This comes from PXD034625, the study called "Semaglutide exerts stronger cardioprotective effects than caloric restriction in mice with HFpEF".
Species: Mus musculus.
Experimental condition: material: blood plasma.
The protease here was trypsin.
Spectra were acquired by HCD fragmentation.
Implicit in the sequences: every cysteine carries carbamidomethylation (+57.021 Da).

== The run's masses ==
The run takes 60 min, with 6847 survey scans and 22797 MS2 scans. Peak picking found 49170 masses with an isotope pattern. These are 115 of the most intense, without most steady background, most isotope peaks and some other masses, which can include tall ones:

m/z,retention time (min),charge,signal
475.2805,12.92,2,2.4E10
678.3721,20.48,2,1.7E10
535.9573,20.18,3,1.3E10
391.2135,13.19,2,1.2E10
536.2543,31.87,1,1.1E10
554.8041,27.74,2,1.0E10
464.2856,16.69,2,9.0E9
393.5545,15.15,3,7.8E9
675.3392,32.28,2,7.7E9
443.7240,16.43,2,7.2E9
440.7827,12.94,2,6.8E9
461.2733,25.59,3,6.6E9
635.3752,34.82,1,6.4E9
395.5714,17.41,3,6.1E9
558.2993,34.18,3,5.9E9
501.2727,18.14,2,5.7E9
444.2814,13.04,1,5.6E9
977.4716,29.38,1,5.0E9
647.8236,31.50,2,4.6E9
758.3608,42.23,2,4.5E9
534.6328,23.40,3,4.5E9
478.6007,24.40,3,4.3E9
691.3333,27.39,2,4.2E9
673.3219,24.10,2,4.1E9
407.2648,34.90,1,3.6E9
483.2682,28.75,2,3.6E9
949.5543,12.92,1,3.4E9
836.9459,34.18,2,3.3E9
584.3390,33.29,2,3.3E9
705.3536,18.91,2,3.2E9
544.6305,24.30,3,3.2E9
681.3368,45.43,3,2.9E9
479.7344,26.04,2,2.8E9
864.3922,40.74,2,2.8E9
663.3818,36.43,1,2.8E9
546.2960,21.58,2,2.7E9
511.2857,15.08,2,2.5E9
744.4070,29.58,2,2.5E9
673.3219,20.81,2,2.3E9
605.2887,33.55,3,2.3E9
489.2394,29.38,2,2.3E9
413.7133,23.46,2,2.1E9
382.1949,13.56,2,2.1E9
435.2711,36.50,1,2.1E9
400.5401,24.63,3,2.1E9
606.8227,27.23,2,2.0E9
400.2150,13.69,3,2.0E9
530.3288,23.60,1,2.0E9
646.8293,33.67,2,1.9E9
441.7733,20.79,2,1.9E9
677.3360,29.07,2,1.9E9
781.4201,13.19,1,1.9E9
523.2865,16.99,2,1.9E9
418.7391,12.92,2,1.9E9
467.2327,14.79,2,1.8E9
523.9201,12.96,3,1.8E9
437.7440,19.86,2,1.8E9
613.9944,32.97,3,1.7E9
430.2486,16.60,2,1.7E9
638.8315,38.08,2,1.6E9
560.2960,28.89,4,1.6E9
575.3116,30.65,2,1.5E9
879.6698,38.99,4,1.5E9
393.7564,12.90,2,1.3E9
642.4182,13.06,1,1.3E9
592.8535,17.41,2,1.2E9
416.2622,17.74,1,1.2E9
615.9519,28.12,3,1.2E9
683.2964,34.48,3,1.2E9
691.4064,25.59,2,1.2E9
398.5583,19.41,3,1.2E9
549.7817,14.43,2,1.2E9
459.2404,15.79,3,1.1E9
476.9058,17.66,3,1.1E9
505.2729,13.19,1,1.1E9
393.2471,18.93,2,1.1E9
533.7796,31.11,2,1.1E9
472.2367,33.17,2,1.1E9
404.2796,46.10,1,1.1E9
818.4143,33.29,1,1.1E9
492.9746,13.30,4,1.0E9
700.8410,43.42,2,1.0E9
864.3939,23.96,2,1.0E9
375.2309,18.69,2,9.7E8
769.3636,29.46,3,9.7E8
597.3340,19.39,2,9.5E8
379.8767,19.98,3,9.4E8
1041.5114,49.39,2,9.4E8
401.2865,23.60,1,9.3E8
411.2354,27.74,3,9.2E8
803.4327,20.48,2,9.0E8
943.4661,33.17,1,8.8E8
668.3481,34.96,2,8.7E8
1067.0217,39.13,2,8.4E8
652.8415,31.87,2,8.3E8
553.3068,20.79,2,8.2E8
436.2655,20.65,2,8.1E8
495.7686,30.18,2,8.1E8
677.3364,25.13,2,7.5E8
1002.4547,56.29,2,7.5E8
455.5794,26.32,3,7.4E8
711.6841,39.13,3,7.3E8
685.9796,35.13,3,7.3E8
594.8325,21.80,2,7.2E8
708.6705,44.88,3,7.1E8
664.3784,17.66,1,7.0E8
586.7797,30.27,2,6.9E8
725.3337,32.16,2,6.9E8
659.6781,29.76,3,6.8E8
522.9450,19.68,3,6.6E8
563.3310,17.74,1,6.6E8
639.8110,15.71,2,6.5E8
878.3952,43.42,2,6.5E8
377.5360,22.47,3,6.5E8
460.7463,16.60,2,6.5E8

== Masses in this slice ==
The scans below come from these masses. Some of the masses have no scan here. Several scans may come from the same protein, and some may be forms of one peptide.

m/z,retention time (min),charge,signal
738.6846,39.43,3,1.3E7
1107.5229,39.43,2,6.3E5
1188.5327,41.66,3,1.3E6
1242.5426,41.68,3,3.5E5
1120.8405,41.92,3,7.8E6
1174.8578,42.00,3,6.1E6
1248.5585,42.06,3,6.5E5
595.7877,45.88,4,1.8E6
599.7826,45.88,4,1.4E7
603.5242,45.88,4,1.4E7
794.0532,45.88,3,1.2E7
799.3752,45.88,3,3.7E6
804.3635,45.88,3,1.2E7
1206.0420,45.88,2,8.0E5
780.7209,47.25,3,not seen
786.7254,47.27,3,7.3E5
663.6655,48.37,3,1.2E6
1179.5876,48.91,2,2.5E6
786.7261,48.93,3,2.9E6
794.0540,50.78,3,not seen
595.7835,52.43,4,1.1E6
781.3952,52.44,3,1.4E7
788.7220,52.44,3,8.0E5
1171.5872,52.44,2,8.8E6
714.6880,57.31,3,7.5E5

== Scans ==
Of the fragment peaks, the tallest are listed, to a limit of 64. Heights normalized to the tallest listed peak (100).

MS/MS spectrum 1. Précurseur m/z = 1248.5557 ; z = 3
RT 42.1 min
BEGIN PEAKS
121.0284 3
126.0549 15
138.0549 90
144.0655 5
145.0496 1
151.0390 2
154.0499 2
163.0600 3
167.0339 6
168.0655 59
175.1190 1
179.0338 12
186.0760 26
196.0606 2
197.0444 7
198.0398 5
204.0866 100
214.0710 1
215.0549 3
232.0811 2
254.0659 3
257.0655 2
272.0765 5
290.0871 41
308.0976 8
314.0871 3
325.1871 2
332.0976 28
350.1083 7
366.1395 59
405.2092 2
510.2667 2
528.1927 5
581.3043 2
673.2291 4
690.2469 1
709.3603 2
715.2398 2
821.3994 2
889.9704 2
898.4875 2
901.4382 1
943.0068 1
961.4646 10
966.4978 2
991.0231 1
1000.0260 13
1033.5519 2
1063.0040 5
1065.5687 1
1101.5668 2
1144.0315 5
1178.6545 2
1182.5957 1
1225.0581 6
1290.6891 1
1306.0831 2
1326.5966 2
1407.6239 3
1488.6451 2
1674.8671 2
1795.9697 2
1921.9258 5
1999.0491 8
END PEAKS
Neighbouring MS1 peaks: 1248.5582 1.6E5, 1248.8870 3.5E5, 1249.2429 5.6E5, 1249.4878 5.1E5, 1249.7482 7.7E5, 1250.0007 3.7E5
Candidate: NPLGQAQSAVVINVTER, glycosylated (about 1947 Da of glycan, composition uncertain), taking the precursor as the M+1 isotope peak - probable
Peaks accounted for: y1 +R 175.1190 | y3 +TE 405.2092 | b3 +NPL 325.1871 | b5 +GQ 510.2667 | b6 +A 581.3043 | b7 +Q 709.3603 | b10 +SAV 966.4978 | b11 +V 1065.5687 | b12 +I 1178.6545 | HexNAc fragment oxonium 138.0549 | HexNAc fragment oxonium 144.0655 | HexNAc-2H2O oxonium 168.0655 | HexNAc-H2O oxonium 186.0760 | HexNAc oxonium 204.0866 | HexHexNAc oxonium 366.1395 | Hex2HexNAc oxonium 528.1927 | Y0++ 898.4875 | Y1++ 1000.0260 | Y2++ 1101.5668 | Y3++ 1182.5957 | Y0 1795.9697 | Y1 1999.0491

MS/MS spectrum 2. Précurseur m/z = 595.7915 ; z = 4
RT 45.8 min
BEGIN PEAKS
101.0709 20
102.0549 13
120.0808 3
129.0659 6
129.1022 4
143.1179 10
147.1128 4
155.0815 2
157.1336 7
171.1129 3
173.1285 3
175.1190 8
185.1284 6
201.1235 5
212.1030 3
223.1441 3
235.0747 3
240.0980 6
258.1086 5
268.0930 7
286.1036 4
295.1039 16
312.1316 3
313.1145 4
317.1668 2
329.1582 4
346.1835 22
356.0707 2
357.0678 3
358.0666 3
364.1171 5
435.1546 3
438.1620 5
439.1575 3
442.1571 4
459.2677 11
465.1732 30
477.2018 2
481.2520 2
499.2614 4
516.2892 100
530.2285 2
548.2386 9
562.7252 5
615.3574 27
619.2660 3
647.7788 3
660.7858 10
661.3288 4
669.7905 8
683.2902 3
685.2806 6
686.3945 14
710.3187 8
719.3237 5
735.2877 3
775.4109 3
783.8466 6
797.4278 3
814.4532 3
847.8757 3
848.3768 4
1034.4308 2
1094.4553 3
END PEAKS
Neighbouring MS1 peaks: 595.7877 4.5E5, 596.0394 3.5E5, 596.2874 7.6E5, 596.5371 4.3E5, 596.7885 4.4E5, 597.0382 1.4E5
Candidate: IASM[+15.9949]EIPNDDITVEQAVGLGNR plus a sodium ion in place of a proton (+21.982 Da), site not determined - possible
Peaks accounted for: y1 +R 175.1190 | y3 +GN 346.1835 | y4 +L 459.2677 | y5 +G 516.2892 | y6 +V 615.3574 | y7 +A 686.3945 | y8 +Q 814.4532 | b2 +IA 185.1284 | b5 +SM[+15.9949]E 548.2386 | b6 +I 661.3288 | y3-NH3 329.1582 | y5-NH3 499.2614 | y8-NH3 797.4278 | b5-H2O 530.2285 | a2 157.1336 | internal AV-CO 143.1179 | internal AV 171.1129 | internal TV-CO 173.1285 | internal TV 201.1235 | internal PN 212.1030 | internal SM[+15.9949] 235.0747 | internal EQ-H2O 240.0980 | internal EQ 258.1086 | internal SM[+15.9949]E 364.1171 | internal ASM[+15.9949]E 435.1546 | internal SM[+15.9949]EI 477.2018 | imm. Q 101.0709 | imm. E 102.0549

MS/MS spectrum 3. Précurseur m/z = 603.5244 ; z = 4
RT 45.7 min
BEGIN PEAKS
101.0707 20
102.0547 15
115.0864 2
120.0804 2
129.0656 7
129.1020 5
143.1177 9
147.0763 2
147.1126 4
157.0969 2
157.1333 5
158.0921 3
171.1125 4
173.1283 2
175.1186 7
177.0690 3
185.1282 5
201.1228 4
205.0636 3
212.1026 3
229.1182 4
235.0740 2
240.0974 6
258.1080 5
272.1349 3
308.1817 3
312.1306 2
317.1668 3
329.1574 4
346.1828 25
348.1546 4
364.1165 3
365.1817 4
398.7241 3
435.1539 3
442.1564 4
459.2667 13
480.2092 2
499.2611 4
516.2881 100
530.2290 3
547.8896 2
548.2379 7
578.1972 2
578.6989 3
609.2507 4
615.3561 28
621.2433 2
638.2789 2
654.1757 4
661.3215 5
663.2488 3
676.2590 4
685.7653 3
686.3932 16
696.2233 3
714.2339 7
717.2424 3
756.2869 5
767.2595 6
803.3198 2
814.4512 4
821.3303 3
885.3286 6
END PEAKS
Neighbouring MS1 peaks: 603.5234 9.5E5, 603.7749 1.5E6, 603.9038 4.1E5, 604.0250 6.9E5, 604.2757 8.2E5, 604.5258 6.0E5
Candidate: IASM[+15.9949]EIPNDDITVEQAVGLGNR with an iron(III) ion in place of three protons (+52.911 Da) (unlocalised) - possible
Peaks accounted for: y1 +R 175.1186 | y3 +GN 346.1828 | y4 +L 459.2667 | y5 +G 516.2881 | y6 +V 615.3561 | y6++ 308.1817 | y7 +A 686.3932 | y8 +Q 814.4512 | b2 +IA 185.1282 | b6 714.2339 | y1-NH3 158.0921 | y2-NH3 272.1349 | y3-NH3 329.1574 | y5-NH3 499.2611 | b6-H2O 696.2233 | a2 157.1333 | internal VG-CO 129.1020 | internal AV-CO 143.1177 | internal VG 157.0969 | internal AV 171.1125 | internal TV-CO 173.1283 | internal TV 201.1228 | internal PN 212.1026 | internal DI 229.1182 | internal SM[+15.9949] 235.0740 | internal EQ-H2O 240.0974 | internal EQ 258.1080 | internal PNDD 442.1564 | imm. Q 101.0707 | imm. E 102.0547

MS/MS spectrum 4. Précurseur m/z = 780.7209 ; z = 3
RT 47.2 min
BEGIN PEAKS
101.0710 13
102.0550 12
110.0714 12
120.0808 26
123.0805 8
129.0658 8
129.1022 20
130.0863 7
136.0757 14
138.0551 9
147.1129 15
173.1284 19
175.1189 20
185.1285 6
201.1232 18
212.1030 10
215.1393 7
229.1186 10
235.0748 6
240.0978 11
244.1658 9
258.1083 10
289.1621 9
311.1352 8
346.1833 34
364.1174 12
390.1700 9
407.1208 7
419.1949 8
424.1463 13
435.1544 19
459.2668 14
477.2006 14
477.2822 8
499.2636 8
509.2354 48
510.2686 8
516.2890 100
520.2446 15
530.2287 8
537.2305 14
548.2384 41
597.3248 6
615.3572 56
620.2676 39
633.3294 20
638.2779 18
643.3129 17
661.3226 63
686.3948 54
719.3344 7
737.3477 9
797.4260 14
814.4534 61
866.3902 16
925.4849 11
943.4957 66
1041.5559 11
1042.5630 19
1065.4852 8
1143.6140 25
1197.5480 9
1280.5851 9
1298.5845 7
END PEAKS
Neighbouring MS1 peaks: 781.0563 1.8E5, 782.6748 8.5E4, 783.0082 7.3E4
Candidate: IASM[+15.9949]EIPND[-18.0106]DITVEQAVGLGNR - possible or IASM[+15.9949]EIPNDD[-18.0106]ITVEQAVGLGNR - possible
Peaks accounted for (first sequence): y1 +R 175.1189 | y2 +N 289.1621 | y3 +G 346.1833 | y4 +L 459.2668 | y5 +G 516.2890 | y6 +V 615.3572 | y7 +A 686.3948 | y8 +Q 814.4534 | y9 +E 943.4957 | y10 +V 1042.5630 | y11 +T 1143.6140 | b2 +IA 185.1285 | b4 +SM[+15.9949] 419.1949 | b5 +E 548.2384 | b6 +I 661.3226 | b11 1197.5480 | b12 +T 1298.5845 | y5-NH3 499.2636 | y8-NH3 797.4260 | y9-H2O 925.4849 | b5-H2O 530.2287 | b6-CH4SO 597.3248 | b6-H2O 643.3129 | b12-H2O 1280.5851 | a3 244.1658 | a5 520.2446 | a6 633.3294 | internal TV-CO 173.1284 | internal TV 201.1232 | internal PN 212.1030 | internal IT 215.1393 | internal DI 229.1186 | internal SM[+15.9949] 235.0748 | internal EQ-H2O 240.0978 | internal EQ 258.1083 | internal SM[+15.9949]E 364.1174 | internal M[+15.9949]EI 390.1700 | internal PND[-18.0106]D 424.1463 | internal ASM[+15.9949]E 435.1544 | internal SM[+15.9949]EI 477.2006 | internal PND[-18.0106]DI 537.2305 | internal PND[-18.0106]DIT 638.2779 | imm. Q 101.0710 | imm. E 102.0550

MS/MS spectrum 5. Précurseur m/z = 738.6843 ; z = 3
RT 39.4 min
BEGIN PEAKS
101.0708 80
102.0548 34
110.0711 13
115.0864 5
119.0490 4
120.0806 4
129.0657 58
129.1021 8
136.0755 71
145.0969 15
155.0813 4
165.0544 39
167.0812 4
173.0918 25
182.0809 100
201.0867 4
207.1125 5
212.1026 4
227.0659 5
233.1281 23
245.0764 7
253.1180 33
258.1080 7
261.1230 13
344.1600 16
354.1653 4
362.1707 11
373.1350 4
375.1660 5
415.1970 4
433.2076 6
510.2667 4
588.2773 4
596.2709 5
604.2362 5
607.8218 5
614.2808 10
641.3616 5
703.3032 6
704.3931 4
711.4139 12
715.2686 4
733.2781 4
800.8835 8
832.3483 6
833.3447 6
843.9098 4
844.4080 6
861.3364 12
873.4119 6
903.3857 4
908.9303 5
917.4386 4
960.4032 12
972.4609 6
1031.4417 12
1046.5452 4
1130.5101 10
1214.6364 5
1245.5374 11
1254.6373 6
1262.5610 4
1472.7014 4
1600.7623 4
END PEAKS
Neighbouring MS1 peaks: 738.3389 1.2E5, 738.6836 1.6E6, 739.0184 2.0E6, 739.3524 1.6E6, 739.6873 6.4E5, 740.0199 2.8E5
Candidate: GAEDSTYHVAVDKLNPYTAY - confident
Peaks accounted for: y1 +Y 182.0809 | y2 +A 253.1180 | y3 +T 354.1653 | y5 +PY 614.2808 | y11 1254.6373 | b2 +GA 129.0657 | b3 +E 258.1080 | b4 +D 373.1350 | b8 861.3364 | b9 +V 960.4032 | b10 +A 1031.4417 | b11 +V 1130.5101 | b12 +D 1245.5374 | b15 +KLN 1600.7623 | b15++ 800.8835 | y5-H2O 596.2709 | b18-H2O++ 972.4609 | a2 101.0708 | a8 833.3447 | internal TA-CO 145.0969 | internal TA-H2O 155.0813 | internal TA 173.0918 | internal AE 201.0867 | internal NP 212.1026 | internal ED-H2O 227.0659 | internal PY-CO 233.1281 | internal ED 245.0764 | internal PY 261.1230 | internal PYT-H2O 344.1600 | internal PYT 362.1707 | internal NPY 375.1660 | internal PYTA 433.2076 | imm. E 102.0548 | imm. H 110.0711 | imm. Y 136.0755

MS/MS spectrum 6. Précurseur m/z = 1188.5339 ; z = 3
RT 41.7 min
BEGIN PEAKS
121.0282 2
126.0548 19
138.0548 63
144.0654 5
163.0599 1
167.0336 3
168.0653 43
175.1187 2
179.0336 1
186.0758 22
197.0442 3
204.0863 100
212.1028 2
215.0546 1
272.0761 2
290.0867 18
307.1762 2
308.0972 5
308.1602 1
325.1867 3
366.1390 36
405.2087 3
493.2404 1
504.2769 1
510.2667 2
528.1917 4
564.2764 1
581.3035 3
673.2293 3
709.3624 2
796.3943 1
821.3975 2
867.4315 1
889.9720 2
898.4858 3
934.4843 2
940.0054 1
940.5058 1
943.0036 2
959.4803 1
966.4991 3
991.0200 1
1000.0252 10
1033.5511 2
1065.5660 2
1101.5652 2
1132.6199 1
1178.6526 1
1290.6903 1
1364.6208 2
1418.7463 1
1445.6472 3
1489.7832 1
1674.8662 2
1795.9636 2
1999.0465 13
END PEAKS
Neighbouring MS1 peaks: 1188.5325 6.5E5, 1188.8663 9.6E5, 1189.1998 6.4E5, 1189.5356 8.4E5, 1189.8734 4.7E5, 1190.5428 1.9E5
Candidate: NPLGQAQSAVVIN[+1767.6191]VTER - probable
Peaks accounted for: y1 +R 175.1187 | y3 +TE 405.2087 | y4 +V 504.2769 | b2 +NP 212.1028 | b3 +L 325.1867 | b5 +GQ 510.2667 | b6 +A 581.3035 | b7 +Q 709.3624 | b8 +S 796.3943 | b9 +A 867.4315 | b10 +V 966.4991 | b11 +V 1065.5660 | b12 +I 1178.6526 | b3-H2O 307.1762 | b3-NH3 308.1602 | b5-NH3 493.2404 | b6-NH3 564.2764 | HexNAc fragment oxonium 138.0548 | HexNAc fragment oxonium 144.0654 | HexNAc-2H2O oxonium 168.0653 | HexNAc-H2O oxonium 186.0758 | HexNAc oxonium 204.0863 | NeuGc-H2O oxonium 290.0867 | NeuGc oxonium 308.0972 | HexHexNAc oxonium 366.1390 | Hex2HexNAc oxonium 528.1917 | Y0++ 898.4858 | Y1++ 1000.0252 | Y2++ 1101.5652 | Y0 1795.9636 | Y1 1999.0465

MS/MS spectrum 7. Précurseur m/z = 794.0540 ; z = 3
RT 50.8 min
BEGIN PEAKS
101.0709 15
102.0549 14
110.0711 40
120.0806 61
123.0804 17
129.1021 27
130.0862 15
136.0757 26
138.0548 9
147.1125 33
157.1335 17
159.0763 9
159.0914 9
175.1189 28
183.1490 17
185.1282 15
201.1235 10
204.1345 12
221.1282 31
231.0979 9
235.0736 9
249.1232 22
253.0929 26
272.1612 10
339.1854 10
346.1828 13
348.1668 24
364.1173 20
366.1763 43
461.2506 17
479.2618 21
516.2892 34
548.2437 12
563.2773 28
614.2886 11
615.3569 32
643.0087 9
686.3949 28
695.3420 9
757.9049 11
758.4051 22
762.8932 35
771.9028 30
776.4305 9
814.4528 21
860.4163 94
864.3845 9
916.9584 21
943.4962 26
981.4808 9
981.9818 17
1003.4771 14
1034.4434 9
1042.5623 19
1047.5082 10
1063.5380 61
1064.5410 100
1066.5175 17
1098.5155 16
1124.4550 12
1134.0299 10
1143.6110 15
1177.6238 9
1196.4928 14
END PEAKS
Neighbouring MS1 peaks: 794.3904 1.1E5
Candidate: IASM[+15.9949]EIPNDDITVEQAVGLGNR, carrying a sodium ion in place of a proton (+21.982 Da) at an undetermined site - probable
Peaks accounted for: y1 +R 175.1189 | y3 +GN 346.1828 | y5 +GL 516.2892 | y6 +V 615.3569 | y7 +A 686.3949 | y8 +Q 814.4528 | y9 +E 943.4962 | y10 +V 1042.5623 | y11 +T 1143.6110 | y16++ 860.4163 | y17++ +I 916.9584 | y18++ +E 981.4808 | y20++ +SM[+15.9949] 1098.5155 | y21++ +A 1134.0299 | b2 +IA 185.1282 | b3 +S 272.1612 | b5 +M[+15.9949]E 548.2437 | b10 1124.4550 | y20-CH4SO++ 1066.5175 | a2 157.1335 | internal SM[+15.9949]E 364.1173 | imm. Q 101.0709 | imm. E 102.0549 | y18++ iso1 981.9818

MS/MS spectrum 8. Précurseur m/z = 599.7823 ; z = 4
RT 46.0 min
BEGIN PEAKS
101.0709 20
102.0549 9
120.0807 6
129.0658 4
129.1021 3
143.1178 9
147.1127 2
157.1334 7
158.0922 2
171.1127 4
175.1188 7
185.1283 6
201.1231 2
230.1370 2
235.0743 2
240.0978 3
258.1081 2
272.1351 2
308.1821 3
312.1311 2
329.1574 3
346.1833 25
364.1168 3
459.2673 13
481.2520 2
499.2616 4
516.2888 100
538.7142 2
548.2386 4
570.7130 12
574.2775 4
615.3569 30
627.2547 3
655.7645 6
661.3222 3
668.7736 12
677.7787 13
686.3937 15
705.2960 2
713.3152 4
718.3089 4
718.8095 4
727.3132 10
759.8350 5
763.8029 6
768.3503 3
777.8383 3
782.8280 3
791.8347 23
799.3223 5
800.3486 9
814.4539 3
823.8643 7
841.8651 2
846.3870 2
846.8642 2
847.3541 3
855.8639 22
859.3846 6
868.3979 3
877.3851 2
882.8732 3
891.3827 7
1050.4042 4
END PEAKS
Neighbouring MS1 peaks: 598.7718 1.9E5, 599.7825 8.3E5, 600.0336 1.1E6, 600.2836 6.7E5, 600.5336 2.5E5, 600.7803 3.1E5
Candidate: IASM[+15.9949]EIPNDDITVEQAVGLGNR, carrying a calcium ion in place of two protons (+37.947 Da) at an undetermined site - possible
Peaks accounted for: y1 +R 175.1188 | y3 +GN 346.1833 | y4 +L 459.2673 | y4++ 230.1370 | y5 +G 516.2888 | y6 +V 615.3569 | y6++ 308.1821 | y7 +A 686.3937 | y8 +Q 814.4539 | y16++ 868.3979 | b2 +IA 185.1283 | b5 +SM[+15.9949]E 548.2386 | b6 +I 661.3222 | y1-NH3 158.0922 | y2-NH3 272.1351 | y3-NH3 329.1574 | y5-NH3 499.2616 | a2 157.1334 | internal AV-CO 143.1178 | internal AV 171.1127 | internal TV 201.1231 | internal SM[+15.9949] 235.0743 | internal EQ-H2O 240.0978 | internal EQ 258.1081 | internal SM[+15.9949]E 364.1168 | imm. Q 101.0709 | imm. E 102.0549

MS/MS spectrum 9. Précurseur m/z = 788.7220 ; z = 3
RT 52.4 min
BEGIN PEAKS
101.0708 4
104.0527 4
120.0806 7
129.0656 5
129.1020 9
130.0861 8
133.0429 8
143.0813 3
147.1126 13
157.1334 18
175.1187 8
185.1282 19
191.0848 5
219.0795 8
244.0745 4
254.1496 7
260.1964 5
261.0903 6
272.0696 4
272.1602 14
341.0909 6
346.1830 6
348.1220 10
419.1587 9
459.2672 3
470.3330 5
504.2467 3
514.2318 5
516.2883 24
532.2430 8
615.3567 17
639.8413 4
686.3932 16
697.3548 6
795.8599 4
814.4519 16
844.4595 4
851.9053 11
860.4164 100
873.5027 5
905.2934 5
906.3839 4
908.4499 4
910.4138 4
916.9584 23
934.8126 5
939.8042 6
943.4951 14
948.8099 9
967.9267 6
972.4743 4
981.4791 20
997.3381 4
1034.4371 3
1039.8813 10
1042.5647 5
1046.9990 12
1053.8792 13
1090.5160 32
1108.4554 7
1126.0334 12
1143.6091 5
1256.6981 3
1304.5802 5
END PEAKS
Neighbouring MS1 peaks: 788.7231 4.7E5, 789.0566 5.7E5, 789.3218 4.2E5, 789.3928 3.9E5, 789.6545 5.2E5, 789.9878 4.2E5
Relative to scan 7, the neutral mass is about 16.00 Da lighter. Recurring here: scan 7's y7, y8, y9, y10, y11, y16++, y17++ and y18++. Moved by the same mass, divided by the ion's charge: scan 7's b5 to 532.2430, b10 to 1108.4554, y20++ to 1090.5160, y21++ to 1126.0334.
Candidate: IASMEIPNDDITVEQAVGLGNR with a sodium ion in place of a proton (+21.982 Da) (unlocalised) - probable
Peaks accounted for: y1 +R 175.1187 | y3 +GN 346.1830 | y4 +L 459.2672 | y5 +G 516.2883 | y6 +V 615.3567 | y7 +A 686.3932 | y8 +Q 814.4519 | y9 +E 943.4951 | y10 +V 1042.5647 | y11 +T 1143.6091 | y12 +I 1256.6981 | y13++ +D[+21.9819] 697.3548 | y16++ +PND 860.4164 | y17++ +I 916.9584 | y18++ +E 981.4791 | y19++ +M 1046.9990 | y20++ +S 1090.5160 | y21++ +A 1126.0334 | b2 +IA 185.1282 | b3 +S 272.1602 | b5 +ME 532.2430 | b10 1108.4554 | y16-NH3++ 851.9053 | y17-NH3++ 908.4499 | y18-H2O++ 972.4743 | b3-H2O 254.1496 | b5-H2O 514.2318 | b12-H2O 1304.5802 | a2 157.1334 | a5 504.2467 | internal SM-CO 191.0848 | internal SM 219.0795 | internal ME 261.0903 | internal SME 348.1220 | internal ASME 419.1587 | imm. Q 101.0708 | imm. M 104.0527

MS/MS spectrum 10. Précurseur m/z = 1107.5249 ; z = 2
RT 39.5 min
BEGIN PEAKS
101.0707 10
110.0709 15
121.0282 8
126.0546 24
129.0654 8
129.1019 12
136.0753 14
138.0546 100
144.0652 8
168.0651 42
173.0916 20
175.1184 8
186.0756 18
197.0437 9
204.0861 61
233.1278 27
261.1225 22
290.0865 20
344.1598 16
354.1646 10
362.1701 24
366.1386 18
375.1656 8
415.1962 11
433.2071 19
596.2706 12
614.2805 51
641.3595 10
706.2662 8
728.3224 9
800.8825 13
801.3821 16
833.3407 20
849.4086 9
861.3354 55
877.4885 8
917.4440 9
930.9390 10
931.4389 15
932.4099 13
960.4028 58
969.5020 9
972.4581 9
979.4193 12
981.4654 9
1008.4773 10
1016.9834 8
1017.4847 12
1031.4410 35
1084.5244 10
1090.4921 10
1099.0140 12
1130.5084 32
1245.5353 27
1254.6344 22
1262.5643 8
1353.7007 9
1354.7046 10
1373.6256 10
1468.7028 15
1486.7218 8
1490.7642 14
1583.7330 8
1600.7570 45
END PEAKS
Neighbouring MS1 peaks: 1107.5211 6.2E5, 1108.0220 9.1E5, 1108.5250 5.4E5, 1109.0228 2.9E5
Same neutral mass as scan 5, at another charge and at about the same time. Recurring here: that scan's b10, b11, b12, b15, b15++, y3, y5 and y11.
Candidate: GAEDSTYHVAVDKLNPYTAY - confident
Peaks accounted for: y3 +TAY 354.1646 | y5 +PY 614.2805 | y6 +N 728.3224 | y8 +KL 969.5020 | y9 +D 1084.5244 | y11 +AV 1254.6344 | y12 +V 1353.7007 | y13 +H 1490.7642 | b2 +GA 129.0654 | b8 861.3354 | b9 +V 960.4028 | b10 +A 1031.4410 | b11 +V 1130.5084 | b12 +D 1245.5353 | b13 +K 1373.6256 | b14 +L 1486.7218 | b15 +N 1600.7570 | b15++ 800.8825 | b16++ +P 849.4086 | b17++ +Y 930.9390 | b18++ +T 981.4654 | b19++ +A 1016.9834 | y5-H2O 596.2706 | b7-H2O 706.2662 | b14-H2O 1468.7028 | b15-NH3 1583.7330 | b18-H2O++ 972.4581 | b19-NH3++ 1008.4773 | a2 101.0707 | a8 833.3407 | a9 932.4099 | parent-NH3++ 1099.0140 | internal TA 173.0916 | internal PY-CO 233.1278 | internal PY 261.1225 | internal PYT-H2O 344.1598 | internal PYT 362.1701 | internal NPY 375.1656 | internal PYTA 433.2071 | imm. H 110.0709 | imm. Y 136.0753 | b15++ iso1 801.3821 | b17++ iso1 931.4389 | b19++ iso1 1017.4847 | y12 iso1 1354.7046

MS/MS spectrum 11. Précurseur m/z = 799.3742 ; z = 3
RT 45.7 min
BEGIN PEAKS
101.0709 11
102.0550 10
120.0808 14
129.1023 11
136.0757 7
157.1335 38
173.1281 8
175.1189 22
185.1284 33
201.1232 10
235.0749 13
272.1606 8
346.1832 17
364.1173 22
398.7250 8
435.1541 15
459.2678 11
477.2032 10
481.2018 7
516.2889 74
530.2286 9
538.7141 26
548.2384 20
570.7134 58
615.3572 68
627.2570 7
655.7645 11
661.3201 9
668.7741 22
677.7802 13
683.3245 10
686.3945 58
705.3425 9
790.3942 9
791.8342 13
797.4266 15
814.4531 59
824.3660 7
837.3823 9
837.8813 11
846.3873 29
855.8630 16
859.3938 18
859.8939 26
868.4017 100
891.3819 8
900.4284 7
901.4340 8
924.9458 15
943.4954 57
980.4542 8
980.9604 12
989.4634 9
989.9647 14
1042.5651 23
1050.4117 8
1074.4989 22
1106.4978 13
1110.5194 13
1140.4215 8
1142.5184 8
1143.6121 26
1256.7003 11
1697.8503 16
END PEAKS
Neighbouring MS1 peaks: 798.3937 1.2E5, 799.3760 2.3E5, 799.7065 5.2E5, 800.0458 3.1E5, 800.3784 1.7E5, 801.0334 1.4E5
Against scan 7, this peptide measures about 15.96 Da heavier. Recurring here: that scan's y3, y5, y6, y7, y8, y9, y10 and y11. Shifted by that mass, divided by the ion's charge: scan 7's b10 to 1140.4215, y16++ to 868.4017, y17++ to 924.9458, y18++ to 989.4634, y20++ to 1106.4978.
Candidate: IASM[+15.9949]EIPNDDITVEQAVGLGNR + a calcium ion in place of two protons (+37.947 Da) (site open) - probable
Peaks accounted for: y1 +R 175.1189 | y3 +GN 346.1832 | y4 +L 459.2678 | y5 +G 516.2889 | y6 +V 615.3572 | y7 +A 686.3945 | y8 +Q 814.4531 | y9 +E 943.4954 | y10 +V 1042.5651 | y11 +T 1143.6121 | y12 +I 1256.7003 | y16++ 868.4017 | y17++ +I 924.9458 | y18++ +E 989.4634 | y20++ +SM[+15.9949] 1106.4978 | b2 +IA 185.1284 | b3 +S 272.1606 | b5 +M[+15.9949]E 548.2384 | b6 +I 661.3201 | b10 1140.4215 | y8-NH3 797.4266 | y16-H2O++ 859.3938 | y16-NH3++ 859.8939 | y18-H2O++ 980.4542 | y20-CH4SO++ 1074.4989 | b5-H2O 530.2286 | a2 157.1335 | internal TV-CO 173.1281 | internal TV 201.1232 | internal SM[+15.9949] 235.0749 | internal SM[+15.9949]E 364.1173 | internal ASM[+15.9949]E 435.1541 | internal SM[+15.9949]EI 477.2032 | imm. Q 101.0709 | imm. E 102.0550 | y18-H2O++ iso1 980.9604 | y18++ iso1 989.9647

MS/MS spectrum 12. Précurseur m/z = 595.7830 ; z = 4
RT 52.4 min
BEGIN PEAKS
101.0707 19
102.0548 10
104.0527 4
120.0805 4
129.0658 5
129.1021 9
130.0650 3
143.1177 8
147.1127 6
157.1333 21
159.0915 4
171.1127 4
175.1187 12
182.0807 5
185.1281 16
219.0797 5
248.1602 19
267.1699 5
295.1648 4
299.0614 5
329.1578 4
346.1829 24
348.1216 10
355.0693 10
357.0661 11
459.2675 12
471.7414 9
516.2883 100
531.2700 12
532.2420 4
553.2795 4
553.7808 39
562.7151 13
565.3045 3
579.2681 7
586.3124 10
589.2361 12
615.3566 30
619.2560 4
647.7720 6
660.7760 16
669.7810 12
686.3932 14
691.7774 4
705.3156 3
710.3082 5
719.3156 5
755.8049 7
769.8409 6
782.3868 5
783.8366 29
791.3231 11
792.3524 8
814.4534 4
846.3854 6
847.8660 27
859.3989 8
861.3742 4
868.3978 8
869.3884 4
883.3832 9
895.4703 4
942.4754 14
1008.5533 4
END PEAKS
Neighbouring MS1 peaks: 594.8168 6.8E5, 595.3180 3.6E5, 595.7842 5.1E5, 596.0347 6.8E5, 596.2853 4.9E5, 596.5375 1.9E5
Candidate: IASMEIPNDDITVEQAVGLGNR, carrying a calcium ion in place of two protons (+37.947 Da) at an undetermined site - possible
Peaks accounted for: y1 +R 175.1187 | y3 +GN 346.1829 | y4 +L 459.2675 | y5 +G 516.2883 | y6 +V 615.3566 | y7 +A 686.3932 | y8 +Q 814.4534 | y16++ 868.3978 | b2 +IA 185.1281 | b5 +SME 532.2420 | y3-NH3 329.1578 | y16-H2O++ 859.3989 | a2 157.1333 | internal SME 348.1216 | imm. Q 101.0707 | imm. E 102.0548 | imm. M 104.0527

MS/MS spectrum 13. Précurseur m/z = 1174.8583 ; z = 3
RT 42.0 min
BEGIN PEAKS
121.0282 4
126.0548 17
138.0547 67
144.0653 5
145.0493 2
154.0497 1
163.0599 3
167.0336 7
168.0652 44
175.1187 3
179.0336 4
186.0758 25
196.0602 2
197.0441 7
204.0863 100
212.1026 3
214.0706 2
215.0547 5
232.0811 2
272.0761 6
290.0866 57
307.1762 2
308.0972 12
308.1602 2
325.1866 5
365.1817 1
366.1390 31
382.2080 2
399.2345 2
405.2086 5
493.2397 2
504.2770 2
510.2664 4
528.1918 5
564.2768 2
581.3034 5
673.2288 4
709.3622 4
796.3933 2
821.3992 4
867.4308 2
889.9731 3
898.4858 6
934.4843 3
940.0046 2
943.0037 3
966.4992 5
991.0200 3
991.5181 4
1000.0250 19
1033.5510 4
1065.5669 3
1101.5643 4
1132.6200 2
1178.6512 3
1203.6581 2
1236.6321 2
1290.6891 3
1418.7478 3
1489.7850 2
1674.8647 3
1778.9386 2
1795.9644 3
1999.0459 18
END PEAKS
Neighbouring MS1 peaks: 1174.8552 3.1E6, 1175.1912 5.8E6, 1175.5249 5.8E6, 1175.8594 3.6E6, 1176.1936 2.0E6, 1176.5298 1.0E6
Candidate: NPLGQAQSAVVIN[+1726.5926]VTER - probable
Peaks accounted for: y1 +R 175.1187 | y3 +TE 405.2086 | y4 +V 504.2770 | b2 +NP 212.1026 | b3 +L 325.1866 | b4 +G 382.2080 | b5 +Q 510.2664 | b6 +A 581.3034 | b7 +Q 709.3622 | b8 +S 796.3933 | b9 +A 867.4308 | b10 +V 966.4992 | b11 +V 1065.5669 | b12 +I 1178.6512 | b3-H2O 307.1762 | b3-NH3 308.1602 | b4-NH3 365.1817 | b5-NH3 493.2397 | b6-NH3 564.2768 | HexNAc fragment oxonium 138.0547 | HexNAc fragment oxonium 144.0653 | HexNAc-2H2O oxonium 168.0652 | HexNAc-H2O oxonium 186.0758 | HexNAc oxonium 204.0863 | NeuGc-H2O oxonium 290.0866 | NeuGc oxonium 308.0972 | HexHexNAc oxonium 366.1390 | Hex2HexNAc oxonium 528.1918 | Y0++ 898.4858 | Y1++ 1000.0250 | Y2++ 1101.5643 | Y0 1795.9644 | Y1 1999.0459

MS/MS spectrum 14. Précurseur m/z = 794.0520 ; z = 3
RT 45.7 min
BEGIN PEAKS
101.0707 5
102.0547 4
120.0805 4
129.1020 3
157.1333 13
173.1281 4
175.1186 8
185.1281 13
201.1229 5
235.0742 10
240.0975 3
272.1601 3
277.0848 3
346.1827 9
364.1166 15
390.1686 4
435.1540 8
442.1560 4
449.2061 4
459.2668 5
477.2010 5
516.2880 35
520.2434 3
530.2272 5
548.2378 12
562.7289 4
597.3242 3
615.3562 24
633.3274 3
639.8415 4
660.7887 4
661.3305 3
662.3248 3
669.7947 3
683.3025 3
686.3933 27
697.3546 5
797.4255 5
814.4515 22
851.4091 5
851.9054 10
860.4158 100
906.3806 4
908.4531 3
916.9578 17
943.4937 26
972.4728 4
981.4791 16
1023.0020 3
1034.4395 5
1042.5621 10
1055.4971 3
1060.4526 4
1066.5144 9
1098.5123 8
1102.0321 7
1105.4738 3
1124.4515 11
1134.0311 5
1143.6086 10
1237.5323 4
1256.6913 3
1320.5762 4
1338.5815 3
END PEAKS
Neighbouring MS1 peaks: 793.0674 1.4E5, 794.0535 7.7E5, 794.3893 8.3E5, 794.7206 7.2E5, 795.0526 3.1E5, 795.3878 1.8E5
Same precursor as scan 7, but 5 min earlier. The peaks in common include that scan's y9, y10, y11, y16++, y17++, y18++, y20++ and y21++.
Candidate: IASM[+15.9949]EIPNDDITVEQAVGLGNR, carrying a sodium ion in place of a proton (+21.982 Da) at an undetermined site - probable
Peaks accounted for: y1 +R 175.1186 | y3 +GN 346.1827 | y4 +L 459.2668 | y5 +G 516.2880 | y6 +V 615.3562 | y7 +A 686.3933 | y8 +Q 814.4515 | y9 +E 943.4937 | y10 +V 1042.5621 | y11 +T 1143.6086 | y12 +I 1256.6913 | y16++ 860.4158 | y17++ +I 916.9578 | y18++ +E 981.4791 | y20++ +SM[+15.9949] 1098.5123 | y21++ +A 1134.0311 | b2 +IA 185.1281 | b3 +S 272.1601 | b5 +M[+15.9949]E 548.2378 | b10 1124.4515 | b11 +I 1237.5323 | b12 +T 1338.5815 | y8-NH3 797.4255 | y16-H2O++ 851.4091 | y16-NH3++ 851.9054 | y17-NH3++ 908.4531 | y18-H2O++ 972.4728 | y20-CH4SO++ 1066.5144 | y21-CH4SO++ 1102.0321 | b5-H2O 530.2272 | b6-CH4SO 597.3242 | b10-CH4SO 1060.4526 | b12-H2O 1320.5762 | a2 157.1333 | a5 520.2434 | internal TV-CO 173.1281 | internal TV 201.1229 | internal SM[+15.9949] 235.0742 | internal M[+15.9949]E 277.0848 | internal SM[+15.9949]E 364.1166 | internal M[+15.9949]EI 390.1686 | internal ASM[+15.9949]E 435.1540 | internal SM[+15.9949]EI 477.2010 | imm. Q 101.0707 | imm. E 102.0547

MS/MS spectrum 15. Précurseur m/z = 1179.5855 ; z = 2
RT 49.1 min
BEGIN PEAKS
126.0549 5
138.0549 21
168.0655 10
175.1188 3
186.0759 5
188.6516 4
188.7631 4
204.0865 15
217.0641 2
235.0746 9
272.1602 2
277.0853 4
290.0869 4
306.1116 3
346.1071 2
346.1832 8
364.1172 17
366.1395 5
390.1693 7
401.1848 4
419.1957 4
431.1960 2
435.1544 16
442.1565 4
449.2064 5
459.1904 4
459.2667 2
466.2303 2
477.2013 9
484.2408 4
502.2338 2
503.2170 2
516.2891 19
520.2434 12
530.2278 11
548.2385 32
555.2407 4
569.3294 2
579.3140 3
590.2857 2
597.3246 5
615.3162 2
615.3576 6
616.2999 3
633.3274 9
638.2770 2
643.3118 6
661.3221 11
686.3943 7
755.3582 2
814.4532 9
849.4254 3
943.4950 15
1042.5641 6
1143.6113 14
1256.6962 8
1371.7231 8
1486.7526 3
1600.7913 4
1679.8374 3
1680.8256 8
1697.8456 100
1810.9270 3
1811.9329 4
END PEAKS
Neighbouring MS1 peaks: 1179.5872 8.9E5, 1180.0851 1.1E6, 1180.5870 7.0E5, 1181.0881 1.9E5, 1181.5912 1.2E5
Compared with scan 14, this peptide measures about 21.98 Da lighter. Recurring here: that scan's y5, y6, y7, y8, y9, y10, y11 and y12. Moved by the same mass, divided by the ion's charge: that scan's y16++ to 849.4254.
Candidate: IASM[+15.9949]EIPNDDITVEQAVGLGNR - confident
Peaks accounted for: y1 +R 175.1188 | y3 +GN 346.1832 | y4 +L 459.2667 | y5 +G 516.2891 | y6 +V 615.3576 | y7 +A 686.3943 | y8 +Q 814.4532 | y9 +E 943.4950 | y10 +V 1042.5641 | y11 +T 1143.6113 | y12 +I 1256.6962 | y13 +D 1371.7231 | y14 +D 1486.7526 | y15 +N 1600.7913 | y16 +P 1697.8456 | y16++ 849.4254 | y17 +I 1810.9270 | b3 +IAS 272.1602 | b4 +M[+15.9949] 419.1957 | b5 +E 548.2385 | b6 +I 661.3221 | y16-H2O 1679.8374 | y16-NH3 1680.8256 | b4-H2O 401.1848 | b5-CH4SO 484.2408 | b5-H2O 530.2278 | b6-CH4SO 597.3246 | b6-H2O 643.3118 | a5 520.2434 | a6 633.3274 | internal SM[+15.9949]-H2O 217.0641 | internal SM[+15.9949] 235.0746 | internal M[+15.9949]E 277.0853 | internal ASM[+15.9949] 306.1116 | internal SM[+15.9949]E-H2O 346.1071 | internal SM[+15.9949]E 364.1172 | internal M[+15.9949]EI 390.1693 | internal ASM[+15.9949]E 435.1544 | internal PNDD 442.1565 | internal SM[+15.9949]EI 477.2013 | internal PNDDI 555.2407 | y17 iso1 1811.9329

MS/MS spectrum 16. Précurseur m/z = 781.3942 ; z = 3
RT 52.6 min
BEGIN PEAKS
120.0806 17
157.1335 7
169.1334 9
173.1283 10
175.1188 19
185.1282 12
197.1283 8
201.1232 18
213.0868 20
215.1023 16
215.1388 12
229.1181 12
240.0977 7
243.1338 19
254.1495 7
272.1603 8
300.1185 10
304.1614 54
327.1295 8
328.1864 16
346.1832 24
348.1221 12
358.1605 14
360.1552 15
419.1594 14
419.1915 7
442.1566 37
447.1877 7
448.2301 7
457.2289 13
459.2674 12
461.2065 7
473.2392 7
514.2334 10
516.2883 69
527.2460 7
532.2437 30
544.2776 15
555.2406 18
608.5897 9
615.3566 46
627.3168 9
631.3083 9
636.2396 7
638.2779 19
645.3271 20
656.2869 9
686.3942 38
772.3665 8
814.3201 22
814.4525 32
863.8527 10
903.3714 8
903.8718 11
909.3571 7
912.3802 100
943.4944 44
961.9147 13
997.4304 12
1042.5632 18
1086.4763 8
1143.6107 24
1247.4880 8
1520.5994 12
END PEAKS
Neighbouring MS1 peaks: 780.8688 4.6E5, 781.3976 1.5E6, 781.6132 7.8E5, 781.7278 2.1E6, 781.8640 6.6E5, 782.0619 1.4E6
Against scan 15, the neutral mass is about 16.00 Da lighter. The peaks in common include that scan's y4, y5, y6, y7, y8, y9, y10 and y11. Moved by the same mass: that scan's b5 to 532.2437, b6 to 645.3271.
Candidate: IASMEIPNDDITVEQAVGLGNR - confident
Peaks accounted for: y1 +R 175.1188 | y3 +GN 346.1832 | y4 +L 459.2674 | y5 +G 516.2883 | y6 +V 615.3566 | y7 +A 686.3942 | y8 +Q 814.4525 | y9 +E 943.4944 | y10 +V 1042.5632 | y11 +T 1143.6107 | b2 +IA 185.1282 | b3 +S 272.1603 | b5 +ME 532.2437 | b6 +I 645.3271 | b10 1086.4763 | b3-H2O 254.1495 | b5-H2O 514.2334 | b6-H2O 627.3168 | a2 157.1335 | internal PND 327.1295 | internal SME 348.1221 | internal ASME 419.1594 | internal PNDD 442.1566 | internal SMEI 461.2065 | internal PNDDI 555.2406 | internal PNDDIT 656.2869

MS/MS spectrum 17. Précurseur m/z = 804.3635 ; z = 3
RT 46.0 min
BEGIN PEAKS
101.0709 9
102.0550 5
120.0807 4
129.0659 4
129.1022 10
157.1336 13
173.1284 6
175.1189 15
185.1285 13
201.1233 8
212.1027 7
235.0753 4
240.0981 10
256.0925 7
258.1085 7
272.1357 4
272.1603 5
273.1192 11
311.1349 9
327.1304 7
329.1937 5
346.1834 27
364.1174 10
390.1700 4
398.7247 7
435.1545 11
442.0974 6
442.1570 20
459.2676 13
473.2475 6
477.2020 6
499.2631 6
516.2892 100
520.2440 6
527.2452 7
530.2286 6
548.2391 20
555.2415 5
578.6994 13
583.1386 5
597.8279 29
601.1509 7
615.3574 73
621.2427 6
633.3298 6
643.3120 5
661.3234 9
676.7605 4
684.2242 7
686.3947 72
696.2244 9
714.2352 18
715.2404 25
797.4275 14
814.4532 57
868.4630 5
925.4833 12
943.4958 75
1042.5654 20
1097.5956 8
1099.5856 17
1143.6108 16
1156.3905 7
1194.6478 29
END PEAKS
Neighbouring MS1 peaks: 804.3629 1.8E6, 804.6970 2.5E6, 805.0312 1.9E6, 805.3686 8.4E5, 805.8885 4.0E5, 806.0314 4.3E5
Against scan 15, the neutral mass is about 52.91 Da heavier. Shared peaks include that scan's y4, y5, y6, y7, y8, y9, y10 and y11. Moved by the same mass: that scan's b5 to 601.1509, b6 to 714.2352.
Candidate: IASM[+15.9949]EIPNDDITVEQAVGLGNR plus an iron(III) ion in place of three protons (+52.911 Da), site not determined - probable
Peaks accounted for: y1 +R 175.1189 | y3 +GN 346.1834 | y4 +L 459.2676 | y5 +G 516.2892 | y6 +V 615.3574 | y7 +A 686.3947 | y8 +Q 814.4532 | y9 +E 943.4958 | y10 +V 1042.5654 | y11 +T 1143.6108 | b2 +IA 185.1285 | b3 +S 272.1603 | b5 +M[+15.9949]E[+52.9115] 601.1509 | b6 +I 714.2352 | y2-NH3 272.1357 | y5-NH3 499.2631 | y8-NH3 797.4275 | y9-H2O 925.4833 | b5-H2O 583.1386 | b6-H2O 696.2244 | a2 157.1336 | internal TV-CO 173.1284 | internal TV 201.1233 | internal PN 212.1027 | internal SM[+15.9949] 235.0753 | internal EQ-H2O 240.0981 | internal EQ 258.1085 | internal PND 327.1304 | internal PNDD 442.1570 | internal PNDDI 555.2415 | imm. Q 101.0709 | imm. E 102.0550

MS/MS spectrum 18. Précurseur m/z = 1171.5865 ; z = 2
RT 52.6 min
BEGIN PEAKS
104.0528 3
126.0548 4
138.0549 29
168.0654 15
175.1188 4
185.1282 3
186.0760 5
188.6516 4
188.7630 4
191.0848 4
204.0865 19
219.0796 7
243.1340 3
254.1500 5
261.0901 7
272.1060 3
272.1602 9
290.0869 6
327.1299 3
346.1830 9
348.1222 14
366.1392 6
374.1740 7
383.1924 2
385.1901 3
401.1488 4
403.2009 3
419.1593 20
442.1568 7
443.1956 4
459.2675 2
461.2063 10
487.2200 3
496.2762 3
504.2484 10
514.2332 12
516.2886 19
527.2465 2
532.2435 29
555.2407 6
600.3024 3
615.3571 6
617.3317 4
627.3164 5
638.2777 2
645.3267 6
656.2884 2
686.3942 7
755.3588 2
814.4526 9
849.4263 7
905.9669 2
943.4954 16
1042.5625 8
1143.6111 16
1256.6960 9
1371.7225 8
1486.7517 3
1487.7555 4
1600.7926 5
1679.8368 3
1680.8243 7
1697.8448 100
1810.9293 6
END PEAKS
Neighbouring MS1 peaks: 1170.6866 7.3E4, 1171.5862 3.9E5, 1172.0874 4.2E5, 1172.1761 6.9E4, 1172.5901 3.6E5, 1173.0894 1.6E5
The same neutral mass as scan 16, at another charge and at about the same time. Shared peaks include that scan's y4, y5, y6, y7, y8, y9, y10 and y11.
Candidate: IASMEIPNDDITVEQAVGLGNR - confident
Peaks accounted for: y1 +R 175.1188 | y3 +GN 346.1830 | y4 +L 459.2675 | y5 +G 516.2886 | y6 +V 615.3571 | y7 +A 686.3942 | y8 +Q 814.4526 | y9 +E 943.4954 | y10 +V 1042.5625 | y11 +T 1143.6111 | y12 +I 1256.6960 | y13 +D 1371.7225 | y14 +D 1486.7517 | y15 +N 1600.7926 | y16 +P 1697.8448 | y16++ 849.4263 | y17 +I 1810.9293 | y17++ 905.9669 | b2 +IA 185.1282 | b3 +S 272.1602 | b4 +M 403.2009 | b5 +E 532.2435 | b6 +I 645.3267 | y16-H2O 1679.8368 | y16-NH3 1680.8243 | b3-H2O 254.1500 | b4-H2O 385.1901 | b5-H2O 514.2332 | b6-H2O 627.3164 | a5 504.2484 | a6 617.3317 | internal SM-CO 191.0848 | internal SM 219.0796 | internal EI 243.1340 | internal ME 261.0901 | internal PND 327.1299 | internal SME 348.1222 | internal MEI 374.1740 | internal ASME 419.1593 | internal PNDD 442.1568 | internal SMEI 461.2063 | internal PNDDI 555.2407 | internal PNDDIT 656.2884 | imm. M 104.0528 | y14 iso1 1487.7555

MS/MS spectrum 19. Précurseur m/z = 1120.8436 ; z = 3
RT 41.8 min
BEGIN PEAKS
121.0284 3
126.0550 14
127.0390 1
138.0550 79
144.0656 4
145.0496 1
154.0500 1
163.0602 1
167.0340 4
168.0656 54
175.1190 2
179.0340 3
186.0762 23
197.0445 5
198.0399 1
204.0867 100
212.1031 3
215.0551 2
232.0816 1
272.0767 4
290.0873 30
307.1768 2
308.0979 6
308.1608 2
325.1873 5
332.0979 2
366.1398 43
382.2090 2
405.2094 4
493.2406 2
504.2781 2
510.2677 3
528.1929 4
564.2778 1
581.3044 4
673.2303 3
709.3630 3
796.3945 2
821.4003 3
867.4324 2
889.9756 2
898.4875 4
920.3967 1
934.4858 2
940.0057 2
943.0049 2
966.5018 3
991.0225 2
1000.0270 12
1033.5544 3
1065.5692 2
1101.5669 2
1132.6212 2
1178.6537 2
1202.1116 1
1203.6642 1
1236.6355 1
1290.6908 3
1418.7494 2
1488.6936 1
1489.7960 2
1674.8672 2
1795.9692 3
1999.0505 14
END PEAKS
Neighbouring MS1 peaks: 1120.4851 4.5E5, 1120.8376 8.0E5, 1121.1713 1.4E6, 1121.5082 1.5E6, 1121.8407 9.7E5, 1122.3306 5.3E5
Candidate: NPLGQAQSAVVIN[+1564.5397]VTER - probable
Peaks accounted for: y1 +R 175.1190 | y3 +TE 405.2094 | y4 +V 504.2781 | b2 +NP 212.1031 | b3 +L 325.1873 | b4 +G 382.2090 | b5 +Q 510.2677 | b6 +A 581.3044 | b7 +Q 709.3630 | b8 +S 796.3945 | b9 +A 867.4324 | b10 +V 966.5018 | b11 +V 1065.5692 | b12 +I 1178.6537 | b3-H2O 307.1768 | b3-NH3 308.1608 | b5-NH3 493.2406 | b6-NH3 564.2778 | HexNAc fragment oxonium 138.0550 | HexNAc fragment oxonium 144.0656 | HexNAc-2H2O oxonium 168.0656 | HexNAc-H2O oxonium 186.0762 | HexNAc oxonium 204.0867 | NeuGc-H2O oxonium 290.0873 | NeuGc oxonium 308.0979 | HexHexNAc oxonium 366.1398 | Hex2HexNAc oxonium 528.1929 | Y0++ 898.4875 | Y1++ 1000.0270 | Y2++ 1101.5669 | Y0 1795.9692 | Y1 1999.0505

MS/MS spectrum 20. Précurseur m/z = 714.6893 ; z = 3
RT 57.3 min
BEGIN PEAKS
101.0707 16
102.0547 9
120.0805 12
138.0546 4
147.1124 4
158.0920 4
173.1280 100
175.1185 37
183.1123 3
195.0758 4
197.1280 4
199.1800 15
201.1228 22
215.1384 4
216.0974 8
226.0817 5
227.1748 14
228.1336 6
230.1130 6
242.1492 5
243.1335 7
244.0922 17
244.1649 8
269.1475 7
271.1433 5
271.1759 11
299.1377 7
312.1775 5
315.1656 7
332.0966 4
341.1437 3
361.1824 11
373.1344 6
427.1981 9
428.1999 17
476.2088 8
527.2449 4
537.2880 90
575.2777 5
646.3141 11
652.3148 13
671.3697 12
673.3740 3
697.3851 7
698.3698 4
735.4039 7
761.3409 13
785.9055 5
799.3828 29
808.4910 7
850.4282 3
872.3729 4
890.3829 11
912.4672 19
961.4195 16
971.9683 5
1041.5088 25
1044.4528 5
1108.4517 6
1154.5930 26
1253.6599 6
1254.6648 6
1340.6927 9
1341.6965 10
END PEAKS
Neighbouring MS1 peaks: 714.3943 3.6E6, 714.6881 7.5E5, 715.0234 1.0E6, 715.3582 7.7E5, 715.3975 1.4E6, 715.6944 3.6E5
Candidate: SLNEETQSVLEIFDPQHR - confident
Peaks accounted for: y1 +R 175.1185 | y2 +H 312.1775 | y4 +PQ 537.2880 | y4++ 269.1475 | y5 +D 652.3148 | y6 +F 799.3828 | y7 +I 912.4672 | y8 +E 1041.5088 | y9 +L 1154.5930 | y10 +V 1253.6599 | y11 +S 1340.6927 | b2 +SL 201.1228 | b3 +N 315.1656 | y1-NH3 158.0920 | b2-H2O 183.1123 | a2 173.1280 | internal LE-CO 215.1384 | internal QS 216.0974 | internal NE-H2O 226.0817 | internal LN 228.1336 | internal TQ 230.1130 | internal LE 243.1335 | internal NE 244.0922 | internal DPQ 341.1437 | internal NEE 373.1344 | imm. Q 101.0707 | imm. E 102.0547 | imm. F 120.0805 | y10 iso1 1254.6648 | y11 iso1 1341.6965

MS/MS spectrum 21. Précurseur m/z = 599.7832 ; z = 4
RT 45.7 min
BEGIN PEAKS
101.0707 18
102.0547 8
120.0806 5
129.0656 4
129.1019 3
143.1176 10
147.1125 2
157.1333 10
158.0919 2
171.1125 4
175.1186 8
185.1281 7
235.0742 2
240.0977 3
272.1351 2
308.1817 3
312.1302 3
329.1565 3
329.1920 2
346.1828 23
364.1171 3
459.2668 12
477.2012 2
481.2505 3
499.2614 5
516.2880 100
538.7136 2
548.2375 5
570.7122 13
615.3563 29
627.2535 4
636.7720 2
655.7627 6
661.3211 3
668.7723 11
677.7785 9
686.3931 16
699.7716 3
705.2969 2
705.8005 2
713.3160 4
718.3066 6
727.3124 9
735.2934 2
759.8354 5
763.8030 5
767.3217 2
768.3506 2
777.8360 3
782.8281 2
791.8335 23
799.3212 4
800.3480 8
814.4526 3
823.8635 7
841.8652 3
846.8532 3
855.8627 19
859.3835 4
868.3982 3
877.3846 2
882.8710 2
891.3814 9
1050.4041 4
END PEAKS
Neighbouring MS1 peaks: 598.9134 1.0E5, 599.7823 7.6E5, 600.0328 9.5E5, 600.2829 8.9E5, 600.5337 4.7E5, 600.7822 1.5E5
Candidate: IASM[+15.9949]EIPNDDITVEQAVGLGNR and a calcium ion in place of two protons (+37.947 Da), position not fixed by the fragments - possible
Peaks accounted for: y1 +R 175.1186 | y3 +GN 346.1828 | y4 +L 459.2668 | y5 +G 516.2880 | y6 +V 615.3563 | y6++ 308.1817 | y7 +A 686.3931 | y8 +Q 814.4526 | y16++ 868.3982 | b2 +IA 185.1281 | b5 +SM[+15.9949]E 548.2375 | b6 +I 661.3211 | y1-NH3 158.0919 | y2-NH3 272.1351 | y3-NH3 329.1565 | y5-NH3 499.2614 | a2 157.1333 | internal AV-CO 143.1176 | internal AV 171.1125 | internal SM[+15.9949] 235.0742 | internal SM[+15.9949]E 364.1171 | internal SM[+15.9949]EI 477.2012 | imm. Q 101.0707 | imm. E 102.0547

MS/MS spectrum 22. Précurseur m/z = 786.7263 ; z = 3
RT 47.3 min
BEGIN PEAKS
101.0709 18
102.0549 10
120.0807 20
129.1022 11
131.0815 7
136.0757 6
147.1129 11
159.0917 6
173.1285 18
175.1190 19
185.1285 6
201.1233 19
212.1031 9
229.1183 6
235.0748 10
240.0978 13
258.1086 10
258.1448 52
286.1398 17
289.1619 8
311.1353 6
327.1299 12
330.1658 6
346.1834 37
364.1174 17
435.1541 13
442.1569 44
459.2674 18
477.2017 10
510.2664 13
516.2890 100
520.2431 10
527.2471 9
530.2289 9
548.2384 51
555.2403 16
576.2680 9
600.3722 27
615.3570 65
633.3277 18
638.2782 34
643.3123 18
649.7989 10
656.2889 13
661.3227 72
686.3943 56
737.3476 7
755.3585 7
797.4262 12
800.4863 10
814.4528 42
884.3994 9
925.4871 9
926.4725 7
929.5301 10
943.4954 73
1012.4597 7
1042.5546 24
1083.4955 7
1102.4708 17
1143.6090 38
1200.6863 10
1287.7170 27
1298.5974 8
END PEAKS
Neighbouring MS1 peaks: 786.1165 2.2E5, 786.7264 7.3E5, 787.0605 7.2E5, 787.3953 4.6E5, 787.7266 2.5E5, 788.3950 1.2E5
The same neutral mass as scan 15, at another charge, but 2 min earlier. Shared peaks include that scan's y4, y5, y6, y7, y8, y9, y10 and y11.
Candidate: IASM[+15.9949]EIPNDDITVEQAVGLGNR - confident
Peaks accounted for: y1 +R 175.1190 | y2 +N 289.1619 | y3 +G 346.1834 | y4 +L 459.2674 | y5 +G 516.2890 | y6 +V 615.3570 | y7 +A 686.3943 | y8 +Q 814.4528 | y9 +E 943.4954 | y10 +V 1042.5546 | y11 +T 1143.6090 | b2 +IA 185.1285 | b5 +SM[+15.9949]E 548.2384 | b6 +I 661.3227 | b10 1102.4708 | y8-NH3 797.4262 | y9-H2O 925.4871 | y9-NH3 926.4725 | b5-H2O 530.2289 | b6-H2O 643.3123 | b12-H2O 1298.5974 | a5 520.2431 | a6 633.3277 | internal TV-CO 173.1285 | internal TV 201.1233 | internal PN 212.1031 | internal DI 229.1183 | internal SM[+15.9949] 235.0748 | internal EQ-H2O 240.0978 | internal EQ 258.1086 | internal PND 327.1299 | internal DIT 330.1658 | internal SM[+15.9949]E 364.1174 | internal ASM[+15.9949]E 435.1541 | internal PNDD 442.1569 | internal SM[+15.9949]EI 477.2017 | internal PNDDI 555.2403 | internal PNDDIT 656.2889 | imm. Q 101.0709 | imm. E 102.0549

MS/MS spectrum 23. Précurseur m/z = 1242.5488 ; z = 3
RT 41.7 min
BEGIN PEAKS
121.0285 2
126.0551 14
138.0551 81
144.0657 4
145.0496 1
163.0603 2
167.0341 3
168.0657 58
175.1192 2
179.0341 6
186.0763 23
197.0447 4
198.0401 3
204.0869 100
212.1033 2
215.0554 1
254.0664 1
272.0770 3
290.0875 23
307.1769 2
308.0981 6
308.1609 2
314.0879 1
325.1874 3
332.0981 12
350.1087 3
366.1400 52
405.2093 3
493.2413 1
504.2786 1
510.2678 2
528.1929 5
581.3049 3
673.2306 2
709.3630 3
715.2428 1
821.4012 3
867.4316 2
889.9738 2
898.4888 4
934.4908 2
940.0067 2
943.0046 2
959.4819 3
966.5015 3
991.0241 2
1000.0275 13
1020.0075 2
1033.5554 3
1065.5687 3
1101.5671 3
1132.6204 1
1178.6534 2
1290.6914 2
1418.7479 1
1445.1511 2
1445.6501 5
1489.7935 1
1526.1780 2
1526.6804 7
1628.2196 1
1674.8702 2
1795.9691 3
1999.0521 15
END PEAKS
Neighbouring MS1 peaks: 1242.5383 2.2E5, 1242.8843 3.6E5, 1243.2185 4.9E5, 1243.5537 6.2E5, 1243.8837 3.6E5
Candidate: NPLGQAQSAVVIN[+1929.6719]VTER - probable
Peaks accounted for: y1 +R 175.1192 | y3 +TE 405.2093 | y4 +V 504.2786 | b2 +NP 212.1033 | b3 +L 325.1874 | b5 +GQ 510.2678 | b6 +A 581.3049 | b7 +Q 709.3630 | b9 +SA 867.4316 | b10 +V 966.5015 | b11 +V 1065.5687 | b12 +I 1178.6534 | b3-H2O 307.1769 | b3-NH3 308.1609 | b5-NH3 493.2413 | HexNAc fragment oxonium 138.0551 | HexNAc fragment oxonium 144.0657 | HexNAc-2H2O oxonium 168.0657 | HexNAc-H2O oxonium 186.0763 | HexNAc oxonium 204.0869 | NeuGc-H2O oxonium 290.0875 | NeuGc oxonium 308.0981 | HexHexNAc oxonium 366.1400 | Hex2HexNAc oxonium 528.1929 | Y0++ 898.4888 | Y1++ 1000.0275 | Y2++ 1101.5671 | Y0 1795.9691 | Y1 1999.0521

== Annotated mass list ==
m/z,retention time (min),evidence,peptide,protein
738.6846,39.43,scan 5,GAEDSTYHVAVDKLNPYTAY,Lifr
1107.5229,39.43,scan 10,GAEDSTYHVAVDKLNPYTAY,Lifr
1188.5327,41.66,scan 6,NPLGQAQSAVVIN[+1767.6191]VTER,Lifr
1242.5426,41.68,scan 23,NPLGQAQSAVVIN[+1929.6719]VTER,Lifr
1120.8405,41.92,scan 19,NPLGQAQSAVVIN[+1564.5397]VTER,Lifr
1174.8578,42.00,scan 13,NPLGQAQSAVVIN[+1726.5926]VTER,Lifr
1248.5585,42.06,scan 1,"NPLGQAQSAVVINVTER plus an N-glycan near 1947 Da; its composition is open, taking the precursor as the M+1 isotope peak",Lifr
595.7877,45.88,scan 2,"IASM[+15.9949]EIPNDDITVEQAVGLGNR, carrying a sodium ion in place of a proton (+21.982 Da) at an undetermined site (only a guess)","Lifr, if the peptide is right"
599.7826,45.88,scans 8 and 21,"IASM[+15.9949]EIPNDDITVEQAVGLGNR, carrying a calcium ion in place of two protons (+37.947 Da) at an undetermined site (only a guess)","Lifr, if the peptide is right"
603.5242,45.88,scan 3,"IASM[+15.9949]EIPNDDITVEQAVGLGNR plus an iron(III) ion in place of three protons (+52.911 Da), site not determined (only a guess)","Lifr, if the peptide is right"
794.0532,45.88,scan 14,IASM[+15.9949]EIPNDDITVEQAVGLGNR + a sodium ion in place of a proton (+21.982 Da) (site open),Lifr
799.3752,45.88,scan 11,"IASM[+15.9949]EIPNDDITVEQAVGLGNR, carrying a calcium ion in place of two protons (+37.947 Da) at an undetermined site",Lifr
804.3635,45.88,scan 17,"IASM[+15.9949]EIPNDDITVEQAVGLGNR and an iron(III) ion in place of three protons (+52.911 Da), position not fixed by the fragments",Lifr
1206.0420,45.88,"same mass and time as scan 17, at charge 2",IASM[+15.9949]EIPNDDITVEQAVGLGNR with an iron(III) ion in place of three protons (+52.911 Da) (unlocalised),Lifr
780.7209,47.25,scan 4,IASM[+15.9949]EIPND[-18.0106]DITVEQAVGLGNR (site uncertain),Lifr
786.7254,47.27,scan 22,IASM[+15.9949]EIPNDDITVEQAVGLGNR,Lifr
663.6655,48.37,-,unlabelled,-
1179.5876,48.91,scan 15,IASM[+15.9949]EIPNDDITVEQAVGLGNR,Lifr
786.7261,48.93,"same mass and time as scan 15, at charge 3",IASM[+15.9949]EIPNDDITVEQAVGLGNR,Lifr
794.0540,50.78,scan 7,IASM[+15.9949]EIPNDDITVEQAVGLGNR with a sodium ion in place of a proton (+21.982 Da); the site is not settled,Lifr
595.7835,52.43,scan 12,"IASMEIPNDDITVEQAVGLGNR, carrying a calcium ion in place of two protons (+37.947 Da) at an undetermined site (only a guess)","Lifr, if the peptide is right"
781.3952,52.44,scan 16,IASMEIPNDDITVEQAVGLGNR,Lifr
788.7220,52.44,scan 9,"IASMEIPNDDITVEQAVGLGNR, carrying a sodium ion in place of a proton (+21.982 Da) at an undetermined site",Lifr
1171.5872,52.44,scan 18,IASMEIPNDDITVEQAVGLGNR,Lifr
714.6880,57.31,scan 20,SLNEETQSVLEIFDPQHR,Lifr

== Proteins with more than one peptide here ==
- Scans 1, 4, 5, 6, 7, 9, 10, 11, 13, 14, 15, 16, 17, 18, 19, 20, 22 and 23: 4 peptides of Leukemia inhibitory factor receptor (Lifr, P42703). These scans cover residues 409-425, 481-500, 571-588 and 616-637 of its 1092 residues. Scans 2, 3, 8, 12 and 21 may belong here too.